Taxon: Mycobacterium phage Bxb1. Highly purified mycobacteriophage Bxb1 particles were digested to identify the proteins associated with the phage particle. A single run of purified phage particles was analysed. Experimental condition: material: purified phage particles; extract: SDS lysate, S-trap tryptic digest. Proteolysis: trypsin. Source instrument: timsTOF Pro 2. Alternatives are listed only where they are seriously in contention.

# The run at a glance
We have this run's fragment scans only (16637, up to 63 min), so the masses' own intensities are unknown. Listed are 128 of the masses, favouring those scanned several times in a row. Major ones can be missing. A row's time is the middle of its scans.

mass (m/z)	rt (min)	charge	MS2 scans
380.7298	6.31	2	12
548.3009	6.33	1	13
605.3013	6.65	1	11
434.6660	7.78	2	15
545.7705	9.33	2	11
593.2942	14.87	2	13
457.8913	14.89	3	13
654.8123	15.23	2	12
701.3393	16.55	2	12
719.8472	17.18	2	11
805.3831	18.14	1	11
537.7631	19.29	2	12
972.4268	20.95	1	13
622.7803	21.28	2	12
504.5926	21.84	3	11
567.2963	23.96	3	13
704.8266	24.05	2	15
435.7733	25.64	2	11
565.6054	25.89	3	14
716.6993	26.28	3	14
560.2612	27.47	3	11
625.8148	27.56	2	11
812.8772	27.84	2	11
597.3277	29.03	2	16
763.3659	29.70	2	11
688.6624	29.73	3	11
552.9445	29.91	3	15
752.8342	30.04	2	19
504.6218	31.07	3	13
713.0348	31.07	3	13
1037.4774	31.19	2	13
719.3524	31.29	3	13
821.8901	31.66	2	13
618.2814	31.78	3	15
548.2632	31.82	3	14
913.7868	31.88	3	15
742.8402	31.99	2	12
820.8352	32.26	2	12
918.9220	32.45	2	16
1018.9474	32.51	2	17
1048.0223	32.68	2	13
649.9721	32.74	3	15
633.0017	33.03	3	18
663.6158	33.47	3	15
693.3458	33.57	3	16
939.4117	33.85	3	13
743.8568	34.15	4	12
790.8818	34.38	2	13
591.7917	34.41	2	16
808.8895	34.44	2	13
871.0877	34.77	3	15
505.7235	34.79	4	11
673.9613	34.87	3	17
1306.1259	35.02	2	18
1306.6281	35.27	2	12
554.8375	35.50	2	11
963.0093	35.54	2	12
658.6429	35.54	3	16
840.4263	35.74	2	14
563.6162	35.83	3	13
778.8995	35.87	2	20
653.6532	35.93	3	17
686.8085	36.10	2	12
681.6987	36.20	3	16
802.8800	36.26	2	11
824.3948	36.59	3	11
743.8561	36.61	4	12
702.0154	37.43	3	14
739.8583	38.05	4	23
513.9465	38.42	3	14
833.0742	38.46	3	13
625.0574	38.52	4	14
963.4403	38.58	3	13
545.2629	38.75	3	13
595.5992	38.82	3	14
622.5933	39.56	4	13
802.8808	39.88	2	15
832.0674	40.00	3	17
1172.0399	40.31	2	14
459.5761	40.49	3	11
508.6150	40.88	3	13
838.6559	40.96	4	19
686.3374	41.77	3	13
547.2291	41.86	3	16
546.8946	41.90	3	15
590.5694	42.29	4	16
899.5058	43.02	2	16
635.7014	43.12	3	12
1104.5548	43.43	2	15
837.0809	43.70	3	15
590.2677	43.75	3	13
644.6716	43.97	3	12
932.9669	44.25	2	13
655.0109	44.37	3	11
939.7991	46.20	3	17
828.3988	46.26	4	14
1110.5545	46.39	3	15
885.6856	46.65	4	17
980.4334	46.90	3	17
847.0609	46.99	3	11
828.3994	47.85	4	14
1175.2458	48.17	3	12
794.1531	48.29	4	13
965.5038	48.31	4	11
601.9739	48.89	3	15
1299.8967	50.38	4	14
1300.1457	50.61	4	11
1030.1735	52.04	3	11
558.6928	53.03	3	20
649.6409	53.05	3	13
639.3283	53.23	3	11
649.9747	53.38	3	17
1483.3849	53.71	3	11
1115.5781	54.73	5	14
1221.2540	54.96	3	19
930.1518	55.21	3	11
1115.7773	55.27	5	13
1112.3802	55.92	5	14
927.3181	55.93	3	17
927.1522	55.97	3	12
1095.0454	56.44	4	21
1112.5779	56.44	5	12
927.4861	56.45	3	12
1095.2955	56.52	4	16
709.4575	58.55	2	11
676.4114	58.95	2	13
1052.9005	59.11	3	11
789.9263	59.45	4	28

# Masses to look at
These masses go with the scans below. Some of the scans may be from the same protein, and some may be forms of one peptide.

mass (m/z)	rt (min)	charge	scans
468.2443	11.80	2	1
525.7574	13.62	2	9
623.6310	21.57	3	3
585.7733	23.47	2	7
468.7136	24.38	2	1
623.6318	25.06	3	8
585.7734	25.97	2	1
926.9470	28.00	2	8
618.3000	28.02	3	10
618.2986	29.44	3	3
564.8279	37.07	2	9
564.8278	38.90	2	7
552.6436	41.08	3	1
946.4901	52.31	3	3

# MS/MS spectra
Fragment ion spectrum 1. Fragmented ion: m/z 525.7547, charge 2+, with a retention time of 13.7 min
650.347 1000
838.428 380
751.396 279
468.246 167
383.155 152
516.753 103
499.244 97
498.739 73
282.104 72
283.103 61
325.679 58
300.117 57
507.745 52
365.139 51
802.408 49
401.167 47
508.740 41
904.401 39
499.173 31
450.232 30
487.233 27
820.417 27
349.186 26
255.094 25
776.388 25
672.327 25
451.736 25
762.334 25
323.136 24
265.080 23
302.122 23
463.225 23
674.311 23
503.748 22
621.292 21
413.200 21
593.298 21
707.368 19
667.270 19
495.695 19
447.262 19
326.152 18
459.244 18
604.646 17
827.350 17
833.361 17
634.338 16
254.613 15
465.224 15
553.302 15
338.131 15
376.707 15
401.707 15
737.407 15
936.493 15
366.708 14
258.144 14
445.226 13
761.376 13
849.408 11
Fragment assignments:
553.302	y5
650.347	y6
325.679	y6++
751.396	y7
838.428	y8
468.246	y9++
300.117	b3
401.167	b4
762.334	b7
833.361	b8
904.401	b9
820.417	y8-H2O
459.244	y9-H2O++
282.104	b3-H2O
383.155	b4-H2O
516.753	parent-H2O++
Candidates: {"DPSTPTYAAK": "very high, 99%"}

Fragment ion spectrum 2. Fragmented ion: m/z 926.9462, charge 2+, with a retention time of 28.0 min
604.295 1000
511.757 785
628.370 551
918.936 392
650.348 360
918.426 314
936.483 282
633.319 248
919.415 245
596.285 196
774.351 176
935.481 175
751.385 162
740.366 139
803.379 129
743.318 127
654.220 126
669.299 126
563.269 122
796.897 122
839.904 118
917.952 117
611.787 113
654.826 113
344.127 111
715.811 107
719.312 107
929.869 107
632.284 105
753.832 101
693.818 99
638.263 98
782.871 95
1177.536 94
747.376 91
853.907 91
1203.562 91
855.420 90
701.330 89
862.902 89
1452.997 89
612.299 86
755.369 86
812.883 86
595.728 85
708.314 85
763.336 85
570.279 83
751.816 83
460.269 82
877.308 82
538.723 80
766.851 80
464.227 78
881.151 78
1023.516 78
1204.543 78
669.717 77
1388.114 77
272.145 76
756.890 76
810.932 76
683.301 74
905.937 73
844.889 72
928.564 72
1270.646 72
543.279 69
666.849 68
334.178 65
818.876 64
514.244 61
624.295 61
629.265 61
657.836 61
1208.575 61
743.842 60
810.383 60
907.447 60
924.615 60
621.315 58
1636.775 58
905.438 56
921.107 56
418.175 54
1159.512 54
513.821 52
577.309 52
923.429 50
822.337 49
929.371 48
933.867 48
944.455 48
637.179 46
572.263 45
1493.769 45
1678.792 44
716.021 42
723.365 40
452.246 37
Against scan 1, this peptide measures about 802.38 Da heavier. Shared peaks include scan 1's y6 and y7. Moved by the same mass: that scan's b4 to 1203.562 (b10 here).
Fragment assignments:
452.246	y4
650.348	y6
751.385	y7
935.481	y9
796.897	y14++
803.379	b6
918.426	b7
1203.562	b10
701.330	b12++
782.871	b13++
853.907	b15++
633.319	y6-NH3
344.127	b3-H2O
629.265	b5-H2O
774.351	b13-NH3++
844.889	b15-H2O++
917.952	parent-H2O++
Candidates: {"METVWRDPSTPTYAAK": "very high, 99%"}

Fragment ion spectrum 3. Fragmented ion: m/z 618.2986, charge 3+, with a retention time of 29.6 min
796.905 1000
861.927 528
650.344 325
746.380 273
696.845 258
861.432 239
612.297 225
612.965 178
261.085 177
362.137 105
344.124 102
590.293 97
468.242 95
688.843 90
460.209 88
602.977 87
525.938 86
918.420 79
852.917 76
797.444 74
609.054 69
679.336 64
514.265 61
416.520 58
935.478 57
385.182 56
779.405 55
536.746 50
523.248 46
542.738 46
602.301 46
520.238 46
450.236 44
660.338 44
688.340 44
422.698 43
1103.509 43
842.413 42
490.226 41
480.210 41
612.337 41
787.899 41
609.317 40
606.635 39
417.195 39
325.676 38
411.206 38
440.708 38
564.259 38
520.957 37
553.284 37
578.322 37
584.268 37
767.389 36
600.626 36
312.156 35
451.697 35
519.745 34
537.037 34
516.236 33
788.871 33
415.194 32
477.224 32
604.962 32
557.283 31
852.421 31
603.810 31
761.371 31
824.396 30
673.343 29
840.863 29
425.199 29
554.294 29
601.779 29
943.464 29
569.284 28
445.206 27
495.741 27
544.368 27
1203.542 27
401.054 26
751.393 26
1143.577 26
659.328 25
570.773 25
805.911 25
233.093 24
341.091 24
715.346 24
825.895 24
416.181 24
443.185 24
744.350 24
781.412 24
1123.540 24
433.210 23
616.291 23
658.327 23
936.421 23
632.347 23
Same neutral mass as scan 2, at another charge, but 2 min later. Shared peaks include scan 2's b7, b10, y6, y7, y9 and y14++.
Fragment assignments:
650.344	y6
325.676	y6++
751.393	y7
935.478	y9
468.242	y9++
603.810	y11++
696.845	y12++
746.380	y13++
796.905	y14++
861.432	y15++
362.137	b3
918.420	b7
1203.542	b10
411.206	y8-NH3++
688.340	y12-NH3++
787.899	y14-H2O++
852.421	y15-H2O++
852.917	y15-NH3++
344.124	b3-H2O
542.738	b9-H2O++
233.093	a2
612.297	parent-H2O+++
557.283	internal VWRD
Candidates: {"METVWRDPSTPTYAAK": "very high, 99%"}

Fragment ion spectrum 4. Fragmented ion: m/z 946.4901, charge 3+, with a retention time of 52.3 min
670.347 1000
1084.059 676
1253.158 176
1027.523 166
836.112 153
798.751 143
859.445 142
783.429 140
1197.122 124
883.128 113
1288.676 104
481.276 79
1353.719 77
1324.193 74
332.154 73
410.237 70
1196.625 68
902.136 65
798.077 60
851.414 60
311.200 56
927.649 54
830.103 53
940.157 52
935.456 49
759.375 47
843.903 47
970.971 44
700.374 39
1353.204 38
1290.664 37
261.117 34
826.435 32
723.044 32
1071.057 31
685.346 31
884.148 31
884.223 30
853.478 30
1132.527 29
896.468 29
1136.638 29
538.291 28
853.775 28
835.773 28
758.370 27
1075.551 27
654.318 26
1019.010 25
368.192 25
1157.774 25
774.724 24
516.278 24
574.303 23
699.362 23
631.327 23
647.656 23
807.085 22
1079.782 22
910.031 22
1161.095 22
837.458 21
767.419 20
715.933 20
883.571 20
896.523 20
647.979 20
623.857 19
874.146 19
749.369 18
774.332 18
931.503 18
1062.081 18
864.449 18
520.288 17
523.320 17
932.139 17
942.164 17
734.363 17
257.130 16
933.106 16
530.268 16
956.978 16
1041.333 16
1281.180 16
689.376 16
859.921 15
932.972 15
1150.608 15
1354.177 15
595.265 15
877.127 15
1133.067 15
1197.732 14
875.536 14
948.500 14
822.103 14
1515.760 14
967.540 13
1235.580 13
Fragment assignments:
837.458	y7
1253.158	y22++
835.773	y22+++
1288.676	y23++
574.303	b6
631.327	b7
1161.095	b21++
932.972	y15-H2O++
1353.204	y24-H2O++
940.157	parent-H2O+++
836.112	y22+++ 13C
Candidates: {"LFANGAGLIPRERGWVDM[Oxidation]GYTIVER isolated at M+1": "moderate, 65%"}

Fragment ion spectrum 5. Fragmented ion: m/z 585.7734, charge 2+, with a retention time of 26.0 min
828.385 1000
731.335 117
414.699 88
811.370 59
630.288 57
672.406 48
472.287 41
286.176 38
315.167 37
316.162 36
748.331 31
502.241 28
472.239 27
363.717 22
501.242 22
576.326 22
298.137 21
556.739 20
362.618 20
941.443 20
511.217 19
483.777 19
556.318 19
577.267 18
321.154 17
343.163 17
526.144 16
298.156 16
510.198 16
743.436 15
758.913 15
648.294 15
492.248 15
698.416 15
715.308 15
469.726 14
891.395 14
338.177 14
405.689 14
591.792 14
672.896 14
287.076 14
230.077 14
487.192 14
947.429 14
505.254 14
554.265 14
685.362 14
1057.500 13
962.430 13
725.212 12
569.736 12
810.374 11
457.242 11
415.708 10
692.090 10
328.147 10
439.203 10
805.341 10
Fragment assignments:
338.177	y2
501.242	y3
630.288	y4
731.335	y5
828.385	y6
414.699	y6++
230.077	b3
343.163	b4
321.154	y2-NH3
810.374	y6-H2O
811.370	y6-NH3
405.689	y6-H2O++
315.167	a4
577.267	parent-NH3++
Candidates: {"GGDIPTEYYR": "very high, 99%"}

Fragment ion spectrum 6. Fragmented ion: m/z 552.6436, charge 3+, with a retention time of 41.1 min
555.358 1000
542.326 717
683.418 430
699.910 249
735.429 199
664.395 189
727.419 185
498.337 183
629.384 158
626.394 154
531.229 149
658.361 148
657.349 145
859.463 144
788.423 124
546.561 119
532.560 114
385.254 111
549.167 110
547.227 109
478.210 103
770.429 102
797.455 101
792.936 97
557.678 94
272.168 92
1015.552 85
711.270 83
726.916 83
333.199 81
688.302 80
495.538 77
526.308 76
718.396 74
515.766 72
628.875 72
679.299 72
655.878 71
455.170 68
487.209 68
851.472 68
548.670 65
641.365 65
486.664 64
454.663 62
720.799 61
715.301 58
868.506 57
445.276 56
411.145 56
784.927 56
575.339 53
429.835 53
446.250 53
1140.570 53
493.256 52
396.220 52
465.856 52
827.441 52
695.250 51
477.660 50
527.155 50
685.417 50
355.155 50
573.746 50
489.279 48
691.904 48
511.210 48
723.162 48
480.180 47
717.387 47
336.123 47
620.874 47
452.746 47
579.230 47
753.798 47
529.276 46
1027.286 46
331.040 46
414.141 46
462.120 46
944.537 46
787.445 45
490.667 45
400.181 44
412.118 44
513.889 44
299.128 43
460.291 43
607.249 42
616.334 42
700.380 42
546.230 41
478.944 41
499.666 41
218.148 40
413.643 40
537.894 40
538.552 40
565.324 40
Fragment assignments:
272.168	y2
385.254	y3
498.337	y4
555.358	y5
626.394	y6
683.418	y7
797.455	y8
868.506	y9
1015.552	y10
628.875	y12++
664.395	y13++
699.910	y14++
735.429	y15++
792.936	y16++
400.181	b5
641.365	b7
788.423	b8
859.463	b9
515.766	b11++
851.472	y9-NH3
655.878	y13-NH3++
726.916	y15-NH3++
1140.570	b13-H2O
460.291	internal AKLF
Candidates: {"ADAAAKLFANGAGLIPR": "very high, 99%"}

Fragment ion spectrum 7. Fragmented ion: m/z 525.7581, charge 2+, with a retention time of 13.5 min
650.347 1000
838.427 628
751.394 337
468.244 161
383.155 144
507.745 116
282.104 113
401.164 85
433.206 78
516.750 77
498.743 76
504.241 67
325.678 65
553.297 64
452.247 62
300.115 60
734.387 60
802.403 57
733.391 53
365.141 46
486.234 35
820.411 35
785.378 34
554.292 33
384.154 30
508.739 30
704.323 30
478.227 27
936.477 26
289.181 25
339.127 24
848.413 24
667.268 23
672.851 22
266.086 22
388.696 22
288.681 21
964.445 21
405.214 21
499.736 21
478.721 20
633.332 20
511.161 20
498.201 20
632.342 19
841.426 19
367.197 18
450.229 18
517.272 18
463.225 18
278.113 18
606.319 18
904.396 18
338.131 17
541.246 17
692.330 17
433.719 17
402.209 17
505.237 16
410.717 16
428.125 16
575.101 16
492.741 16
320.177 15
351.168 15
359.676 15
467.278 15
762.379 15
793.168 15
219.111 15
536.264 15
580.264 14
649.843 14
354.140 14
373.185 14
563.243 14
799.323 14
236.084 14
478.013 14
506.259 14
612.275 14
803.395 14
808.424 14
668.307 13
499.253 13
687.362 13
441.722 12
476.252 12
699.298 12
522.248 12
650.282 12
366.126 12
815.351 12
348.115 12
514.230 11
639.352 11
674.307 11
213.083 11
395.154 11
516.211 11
The same precursor as scan 1 and at about the same time. Recurring here: scan 1's b4, b9, y5, y6, y6++, y7, y8 and y9++.
Fragment assignments:
289.181	y3
452.247	y4
553.297	y5
650.347	y6
325.678	y6++
751.394	y7
838.427	y8
468.244	y9++
213.083	b2
300.115	b3
401.164	b4
904.396	b9
536.264	y5-NH3
632.342	y6-H2O
733.391	y7-H2O
367.197	y7-H2O++
820.411	y8-H2O
410.717	y8-H2O++
282.104	b3-H2O
383.155	b4-H2O
815.351	b8-H2O
516.750	parent-H2O++
433.206	internal PTYA
504.241	internal PTYAA
Candidates: {"DPSTPTYAAK": "very high, 99%"}

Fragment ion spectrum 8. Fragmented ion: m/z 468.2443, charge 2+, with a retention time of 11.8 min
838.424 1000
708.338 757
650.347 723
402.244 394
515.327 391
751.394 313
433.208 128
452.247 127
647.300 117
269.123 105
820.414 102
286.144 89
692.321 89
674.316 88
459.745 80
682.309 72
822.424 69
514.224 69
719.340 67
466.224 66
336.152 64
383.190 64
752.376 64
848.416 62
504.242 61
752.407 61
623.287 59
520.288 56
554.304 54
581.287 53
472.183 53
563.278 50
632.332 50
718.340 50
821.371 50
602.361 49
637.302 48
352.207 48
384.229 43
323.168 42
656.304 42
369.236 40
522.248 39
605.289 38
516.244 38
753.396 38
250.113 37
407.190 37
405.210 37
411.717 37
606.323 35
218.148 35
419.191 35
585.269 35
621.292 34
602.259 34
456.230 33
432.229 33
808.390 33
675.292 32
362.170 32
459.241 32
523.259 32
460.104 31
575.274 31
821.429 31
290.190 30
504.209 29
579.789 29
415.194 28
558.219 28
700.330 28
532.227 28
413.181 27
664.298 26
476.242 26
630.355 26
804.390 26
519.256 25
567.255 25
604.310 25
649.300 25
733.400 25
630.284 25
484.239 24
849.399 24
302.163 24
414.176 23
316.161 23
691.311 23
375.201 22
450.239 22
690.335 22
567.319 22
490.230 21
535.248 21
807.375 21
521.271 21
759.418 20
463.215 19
Against scan 1, the neutral mass is about 115.02 Da lighter. Shared peaks include scan 1's y6, y7 and y8. Shifted by that mass: that scan's b7 to 647.300 (b6 here), b8 to 718.340 (b7 here).
Fragment assignments:
218.148	y2
452.247	y4
650.347	y6
751.394	y7
838.424	y8
383.190	b4
484.239	b5
647.300	b6
718.340	b7
632.332	y6-H2O
820.414	y8-H2O
466.224	b5-H2O
700.330	b7-H2O
459.241	parent-H2O++
336.152	internal TYA
362.170	internal PTY
407.190	internal TYAA
433.208	internal PTYA
463.215	internal TPTY
504.242	internal PTYAA
Candidates: {"PSTPTYAAK": "very high, 99%"}

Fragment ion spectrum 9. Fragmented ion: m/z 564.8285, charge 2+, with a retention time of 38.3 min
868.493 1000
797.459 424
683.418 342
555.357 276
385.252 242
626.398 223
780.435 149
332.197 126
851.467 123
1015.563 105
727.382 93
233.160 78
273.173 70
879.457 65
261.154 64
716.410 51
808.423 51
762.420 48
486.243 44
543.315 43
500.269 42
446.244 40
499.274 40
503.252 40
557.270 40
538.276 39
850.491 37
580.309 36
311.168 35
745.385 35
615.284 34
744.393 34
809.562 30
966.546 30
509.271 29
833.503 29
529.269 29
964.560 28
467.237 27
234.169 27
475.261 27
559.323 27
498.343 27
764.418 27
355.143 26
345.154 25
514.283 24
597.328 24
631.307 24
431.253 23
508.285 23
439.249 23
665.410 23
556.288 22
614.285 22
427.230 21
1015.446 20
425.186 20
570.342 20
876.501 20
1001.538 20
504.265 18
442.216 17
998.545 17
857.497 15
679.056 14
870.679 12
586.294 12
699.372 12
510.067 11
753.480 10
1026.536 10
Compared with scan 6, this peptide measures about 527.27 Da lighter. Recurring here: scan 6's y3, y4, y5, y6, y7, y8, y9 and y10. Moved by the same mass: scan 6's b9 to 332.197 (b3 here).
Fragment assignments:
385.252	y3
498.343	y4
555.357	y5
626.398	y6
683.418	y7
797.459	y8
868.493	y9
1015.563	y10
508.285	y10++
332.197	b3
446.244	b4
503.252	b5
744.393	b8
857.497	b9
780.435	y8-NH3
851.467	y9-NH3
998.545	y10-NH3
486.243	b5-NH3
556.288	b6-H2O
557.270	b6-NH3
614.285	b7-NH3
727.382	b8-NH3
233.160	a2
475.261	a5
716.410	a8
Candidates: {"LFANGAGLIPR": "very high, 99%"}

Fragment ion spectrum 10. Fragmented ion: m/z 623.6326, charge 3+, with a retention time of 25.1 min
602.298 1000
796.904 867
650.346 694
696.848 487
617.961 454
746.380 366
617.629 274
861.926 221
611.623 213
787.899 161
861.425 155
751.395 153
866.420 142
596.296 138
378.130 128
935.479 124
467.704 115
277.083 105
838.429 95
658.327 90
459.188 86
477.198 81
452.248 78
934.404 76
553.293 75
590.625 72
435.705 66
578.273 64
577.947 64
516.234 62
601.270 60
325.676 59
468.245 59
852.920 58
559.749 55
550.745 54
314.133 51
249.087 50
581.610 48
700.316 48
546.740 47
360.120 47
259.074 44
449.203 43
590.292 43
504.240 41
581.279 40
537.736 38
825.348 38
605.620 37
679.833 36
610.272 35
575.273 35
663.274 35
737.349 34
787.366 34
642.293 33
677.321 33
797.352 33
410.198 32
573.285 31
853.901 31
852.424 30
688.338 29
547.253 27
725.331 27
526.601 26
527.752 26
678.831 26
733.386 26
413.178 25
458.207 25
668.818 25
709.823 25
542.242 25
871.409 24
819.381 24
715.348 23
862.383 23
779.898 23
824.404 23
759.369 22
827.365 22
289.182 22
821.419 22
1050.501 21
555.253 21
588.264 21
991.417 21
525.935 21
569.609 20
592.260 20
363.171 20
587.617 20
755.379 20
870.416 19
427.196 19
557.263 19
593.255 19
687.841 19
Compared with scan 2, the neutral mass is about 16.00 Da heavier. Shared peaks include that scan's y4, y6, y7, y9 and y14++. Shifted by that mass: that scan's b6 to 819.381, b7 to 934.404.
Fragment assignments:
289.182	y3
452.248	y4
553.293	y5
650.346	y6
325.676	y6++
751.395	y7
838.429	y8
935.479	y9
468.245	y9++
1050.501	y10
696.848	y12++
746.380	y13++
796.904	y14++
861.425	y15++
277.083	b2
378.130	b3
477.198	b4
663.274	b5
819.381	b6
410.198	b6++
934.404	b7
467.704	b7++
516.234	b8++
559.749	b9++
610.272	b10++
733.386	y7-H2O
687.841	y12-H2O++
688.338	y12-NH3++
787.899	y14-H2O++
852.424	y15-H2O++
852.920	y15-NH3++
259.074	b2-H2O
314.133	b3-CH4SO
360.120	b3-H2O
459.188	b4-H2O
755.379	b6-CH4SO
550.745	b9-H2O++
601.270	b10-H2O++
700.316	b12-H2O++
249.087	a2
449.203	a4
602.298	parent-CH4SO+++
617.629	parent-H2O+++
617.961	parent-NH3+++
504.240	internal PTYAA
861.926	y15++ 13C
Candidates: {"M[Oxidation]ETVWRDPSTPTYAAK": "very high, 99%"}

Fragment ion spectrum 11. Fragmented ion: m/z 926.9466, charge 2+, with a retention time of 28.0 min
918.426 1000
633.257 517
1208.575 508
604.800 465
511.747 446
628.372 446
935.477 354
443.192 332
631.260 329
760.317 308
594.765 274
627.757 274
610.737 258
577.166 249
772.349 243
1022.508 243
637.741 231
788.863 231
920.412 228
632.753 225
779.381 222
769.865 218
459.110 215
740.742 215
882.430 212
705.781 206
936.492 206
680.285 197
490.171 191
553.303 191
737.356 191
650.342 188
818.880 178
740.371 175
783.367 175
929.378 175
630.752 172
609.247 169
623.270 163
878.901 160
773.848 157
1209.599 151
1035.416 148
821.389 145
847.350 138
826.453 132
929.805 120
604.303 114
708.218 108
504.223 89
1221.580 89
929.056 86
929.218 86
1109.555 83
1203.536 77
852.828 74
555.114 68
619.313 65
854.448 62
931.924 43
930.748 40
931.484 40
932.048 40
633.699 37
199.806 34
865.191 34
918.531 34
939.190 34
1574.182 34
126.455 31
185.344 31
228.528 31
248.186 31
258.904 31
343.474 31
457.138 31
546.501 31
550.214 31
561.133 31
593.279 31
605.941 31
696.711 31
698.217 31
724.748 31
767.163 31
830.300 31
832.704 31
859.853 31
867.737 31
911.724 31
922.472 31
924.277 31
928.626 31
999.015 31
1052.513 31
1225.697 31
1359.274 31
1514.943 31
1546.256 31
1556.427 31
Same precursor as scan 2 and at about the same time. Shared peaks include that scan's b7, b10, y6 and y9.
Fragment assignments:
553.303	y5
650.342	y6
935.477	y9
918.426	b7
1203.536	b10
821.389	y8-NH3
443.192	b4-H2O
593.279	b10-H2O++
773.848	b13-H2O++
Candidates: {"METVWRDPSTPTYAAK": "low, 60%"}

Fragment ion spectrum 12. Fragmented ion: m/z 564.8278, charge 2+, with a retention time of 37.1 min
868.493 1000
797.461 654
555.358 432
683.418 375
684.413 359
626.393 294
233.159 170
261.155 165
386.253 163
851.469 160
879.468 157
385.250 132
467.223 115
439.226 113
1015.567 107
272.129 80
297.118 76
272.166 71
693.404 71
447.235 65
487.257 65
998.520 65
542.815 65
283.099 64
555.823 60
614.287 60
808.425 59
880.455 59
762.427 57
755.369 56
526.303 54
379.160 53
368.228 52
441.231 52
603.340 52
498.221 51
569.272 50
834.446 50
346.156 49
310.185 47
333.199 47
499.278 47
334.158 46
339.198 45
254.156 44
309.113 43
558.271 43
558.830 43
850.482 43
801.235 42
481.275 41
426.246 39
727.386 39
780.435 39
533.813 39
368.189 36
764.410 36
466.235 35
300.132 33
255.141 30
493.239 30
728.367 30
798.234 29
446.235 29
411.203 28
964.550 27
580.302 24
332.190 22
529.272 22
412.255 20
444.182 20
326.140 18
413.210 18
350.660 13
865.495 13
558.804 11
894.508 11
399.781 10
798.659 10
The same precursor as scan 9. Recurring here: scan 9's b4, y3, y5, y6, y7, y8, y9 and y10.
Fragment assignments:
272.166	y2
385.250	y3
555.358	y5
626.393	y6
683.418	y7
797.461	y8
868.493	y9
1015.567	y10
261.155	b2
332.190	b3
446.235	b4
255.141	y2-NH3
368.228	y3-NH3
780.435	y8-NH3
851.469	y9-NH3
426.246	y9-NH3++
998.520	y10-NH3
614.287	b7-NH3
727.386	b8-NH3
233.159	a2
555.823	parent-H2O++
Candidates: {"LFANGAGLIPR": "very high, 99%"}

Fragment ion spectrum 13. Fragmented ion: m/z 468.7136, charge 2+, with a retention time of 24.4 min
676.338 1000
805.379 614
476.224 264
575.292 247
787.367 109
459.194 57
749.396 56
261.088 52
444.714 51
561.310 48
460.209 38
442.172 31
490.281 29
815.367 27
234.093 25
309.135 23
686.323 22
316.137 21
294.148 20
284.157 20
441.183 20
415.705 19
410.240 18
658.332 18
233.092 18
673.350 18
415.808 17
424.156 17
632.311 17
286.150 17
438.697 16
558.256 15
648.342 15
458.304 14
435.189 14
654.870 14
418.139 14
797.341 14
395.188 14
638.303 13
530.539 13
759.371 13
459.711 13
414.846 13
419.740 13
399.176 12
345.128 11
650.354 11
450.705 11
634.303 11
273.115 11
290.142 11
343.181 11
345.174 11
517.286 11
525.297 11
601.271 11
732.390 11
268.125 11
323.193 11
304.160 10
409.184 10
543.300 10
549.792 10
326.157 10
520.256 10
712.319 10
Fragment assignments:
290.142	y2
476.224	y3
575.292	y4
676.338	y5
805.379	y6
261.088	b2
273.115	y2-NH3
459.194	y3-NH3
558.256	y4-NH3
658.332	y5-H2O
787.367	y6-H2O
233.092	a2
459.711	parent-H2O++
543.300	internal TVWR
Candidates: {"METVWRD": "very high, 99%"}

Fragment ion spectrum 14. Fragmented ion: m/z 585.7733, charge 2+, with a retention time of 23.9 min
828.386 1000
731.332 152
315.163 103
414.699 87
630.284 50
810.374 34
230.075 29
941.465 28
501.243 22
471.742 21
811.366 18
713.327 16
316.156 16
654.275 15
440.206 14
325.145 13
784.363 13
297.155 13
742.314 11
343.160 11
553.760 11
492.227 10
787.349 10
The same precursor as scan 5, but 2 min earlier. Recurring here: scan 5's b3, b4, y3, y4, y5, y6 and y6++.
Fragment assignments:
501.243	y3
630.284	y4
731.332	y5
828.386	y6
414.699	y6++
941.465	y7
230.075	b3
343.160	b4
440.206	b5
713.327	y5-H2O
810.374	y6-H2O
811.366	y6-NH3
325.145	b4-H2O
315.163	a4
654.275	internal PTEYY
Candidates: {"GGDIPTEYYR": "very high, 99%"}

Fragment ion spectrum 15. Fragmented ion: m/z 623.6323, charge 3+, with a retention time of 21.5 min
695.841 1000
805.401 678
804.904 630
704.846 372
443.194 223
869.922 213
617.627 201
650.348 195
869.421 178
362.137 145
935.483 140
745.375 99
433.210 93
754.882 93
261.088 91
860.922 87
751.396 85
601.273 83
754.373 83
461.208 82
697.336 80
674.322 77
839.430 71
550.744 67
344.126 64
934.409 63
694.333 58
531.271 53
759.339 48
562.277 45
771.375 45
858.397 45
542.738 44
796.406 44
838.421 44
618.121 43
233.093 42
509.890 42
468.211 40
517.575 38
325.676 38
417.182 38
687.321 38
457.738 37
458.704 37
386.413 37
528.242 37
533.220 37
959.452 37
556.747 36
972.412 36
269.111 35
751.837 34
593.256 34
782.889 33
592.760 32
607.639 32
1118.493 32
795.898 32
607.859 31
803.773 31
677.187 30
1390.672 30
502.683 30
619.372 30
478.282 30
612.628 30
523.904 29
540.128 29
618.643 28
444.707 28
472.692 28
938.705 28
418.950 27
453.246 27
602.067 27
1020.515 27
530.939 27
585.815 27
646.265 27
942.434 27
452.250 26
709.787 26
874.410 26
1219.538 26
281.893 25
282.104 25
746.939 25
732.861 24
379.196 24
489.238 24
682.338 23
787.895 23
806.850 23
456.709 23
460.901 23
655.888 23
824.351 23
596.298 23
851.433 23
The same precursor as scan 10, but 4 min earlier. A modification may sit on another residue here, which would move the fragments between the two sites. Recurring here: that scan's b7, y4, y6, y6++, y7, y8 and y9.
Fragment assignments:
452.250	y4
650.348	y6
325.676	y6++
751.396	y7
838.421	y8
935.483	y9
704.846	y12++
754.373	y13++
804.904	y14++
869.421	y15++
261.088	b2
362.137	b3
461.208	b4
934.409	b7
1118.493	b9
1219.538	b10
1390.672	y12-H2O
695.841	y12-H2O++
745.375	y13-H2O++
795.898	y14-H2O++
860.922	y15-NH3++
344.126	b3-H2O
443.194	b4-H2O
458.704	b7-H2O++
550.744	b9-H2O++
601.273	b10-H2O++
233.093	a2
433.210	a4
617.627	parent-H2O+++
796.406	y14-H2O++ 13C
805.401	y14++ 13C
869.922	y15++ 13C
Candidates: {"METVW[Oxidation]RDPSTPTYAAK": "very high, 99%"}

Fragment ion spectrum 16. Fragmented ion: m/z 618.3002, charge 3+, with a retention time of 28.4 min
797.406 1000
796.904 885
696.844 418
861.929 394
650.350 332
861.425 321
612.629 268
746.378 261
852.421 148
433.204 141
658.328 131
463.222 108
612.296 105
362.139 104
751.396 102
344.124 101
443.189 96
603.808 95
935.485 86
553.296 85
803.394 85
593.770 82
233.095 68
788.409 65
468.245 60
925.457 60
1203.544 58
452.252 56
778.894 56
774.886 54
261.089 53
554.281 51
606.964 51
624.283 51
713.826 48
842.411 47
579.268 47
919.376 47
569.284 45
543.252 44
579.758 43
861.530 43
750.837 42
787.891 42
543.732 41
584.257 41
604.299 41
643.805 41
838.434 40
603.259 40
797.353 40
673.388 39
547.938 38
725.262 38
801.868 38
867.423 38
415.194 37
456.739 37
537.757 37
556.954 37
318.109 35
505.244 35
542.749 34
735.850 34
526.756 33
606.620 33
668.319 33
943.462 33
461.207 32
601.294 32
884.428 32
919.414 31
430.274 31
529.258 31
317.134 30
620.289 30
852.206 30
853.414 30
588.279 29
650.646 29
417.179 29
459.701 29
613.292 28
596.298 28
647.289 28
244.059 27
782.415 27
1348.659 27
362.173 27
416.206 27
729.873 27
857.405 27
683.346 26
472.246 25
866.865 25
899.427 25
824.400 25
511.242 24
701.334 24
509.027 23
Same neutral mass as scan 2, at another charge and at about the same time. Shared peaks include scan 2's b6, b10, b12++, y4, y6, y7, y9 and y14++.
Fragment assignments:
452.252	y4
553.296	y5
650.350	y6
751.396	y7
838.434	y8
935.485	y9
468.245	y9++
603.808	y11++
696.844	y12++
746.378	y13++
796.904	y14++
861.425	y15++
261.089	b2
362.139	b3
461.207	b4
647.289	b5
803.394	b6
1203.544	b10
701.334	b12++
787.891	y14-H2O++
852.421	y15-H2O++
344.124	b3-H2O
443.189	b4-H2O
542.749	b9-H2O++
593.770	b10-NH3++
233.095	a2
612.296	parent-H2O+++
612.629	parent-NH3+++
362.173	internal PTY
433.204	internal PTYA
543.252	b9-H2O++ 13C
797.406	y14++ 13C
861.929	y15++ 13C
Candidates: {"METVWRDPSTPTYAAK": "very high, 99%"}

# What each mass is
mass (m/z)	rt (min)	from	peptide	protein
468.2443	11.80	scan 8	PSTPTYAAK	Portal protein (Q9B0B0)
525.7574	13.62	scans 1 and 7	DPSTPTYAAK	Portal protein (Q9B0B0)
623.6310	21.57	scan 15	METVW[Oxidation]RDPSTPTYAAK	Portal protein (Q9B0B0)
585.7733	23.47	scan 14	GGDIPTEYYR	Portal protein (Q9B0B0)
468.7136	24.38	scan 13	METVWRD	Portal protein (Q9B0B0)
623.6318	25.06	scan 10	M[Oxidation]ETVWRDPSTPTYAAK	Portal protein (Q9B0B0)
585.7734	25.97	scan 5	GGDIPTEYYR	Portal protein (Q9B0B0)
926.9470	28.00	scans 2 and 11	METVWRDPSTPTYAAK	Portal protein (Q9B0B0)
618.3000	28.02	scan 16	METVWRDPSTPTYAAK	Portal protein (Q9B0B0)
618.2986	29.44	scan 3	METVWRDPSTPTYAAK	Portal protein (Q9B0B0)
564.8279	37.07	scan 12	LFANGAGLIPR	Portal protein (Q9B0B0)
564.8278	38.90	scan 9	LFANGAGLIPR	Portal protein (Q9B0B0)
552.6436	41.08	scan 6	ADAAAKLFANGAGLIPR	Portal protein (Q9B0B0)
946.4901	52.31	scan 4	LFANGAGLIPRERGWVDM[Oxidation]GYTIVER isolated at M+1 (uncertain)	Portal protein (Q9B0B0), if the peptide is right

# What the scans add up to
- Scans 1, 2, 3, 5, 6, 7, 8, 9, 10, 12, 13, 14, 15 and 16: 7 peptides of Portal protein (11, Q9B0B0). These scans cover residues 385-427 of its 488 residues. Scans 4 and 11 may belong here too.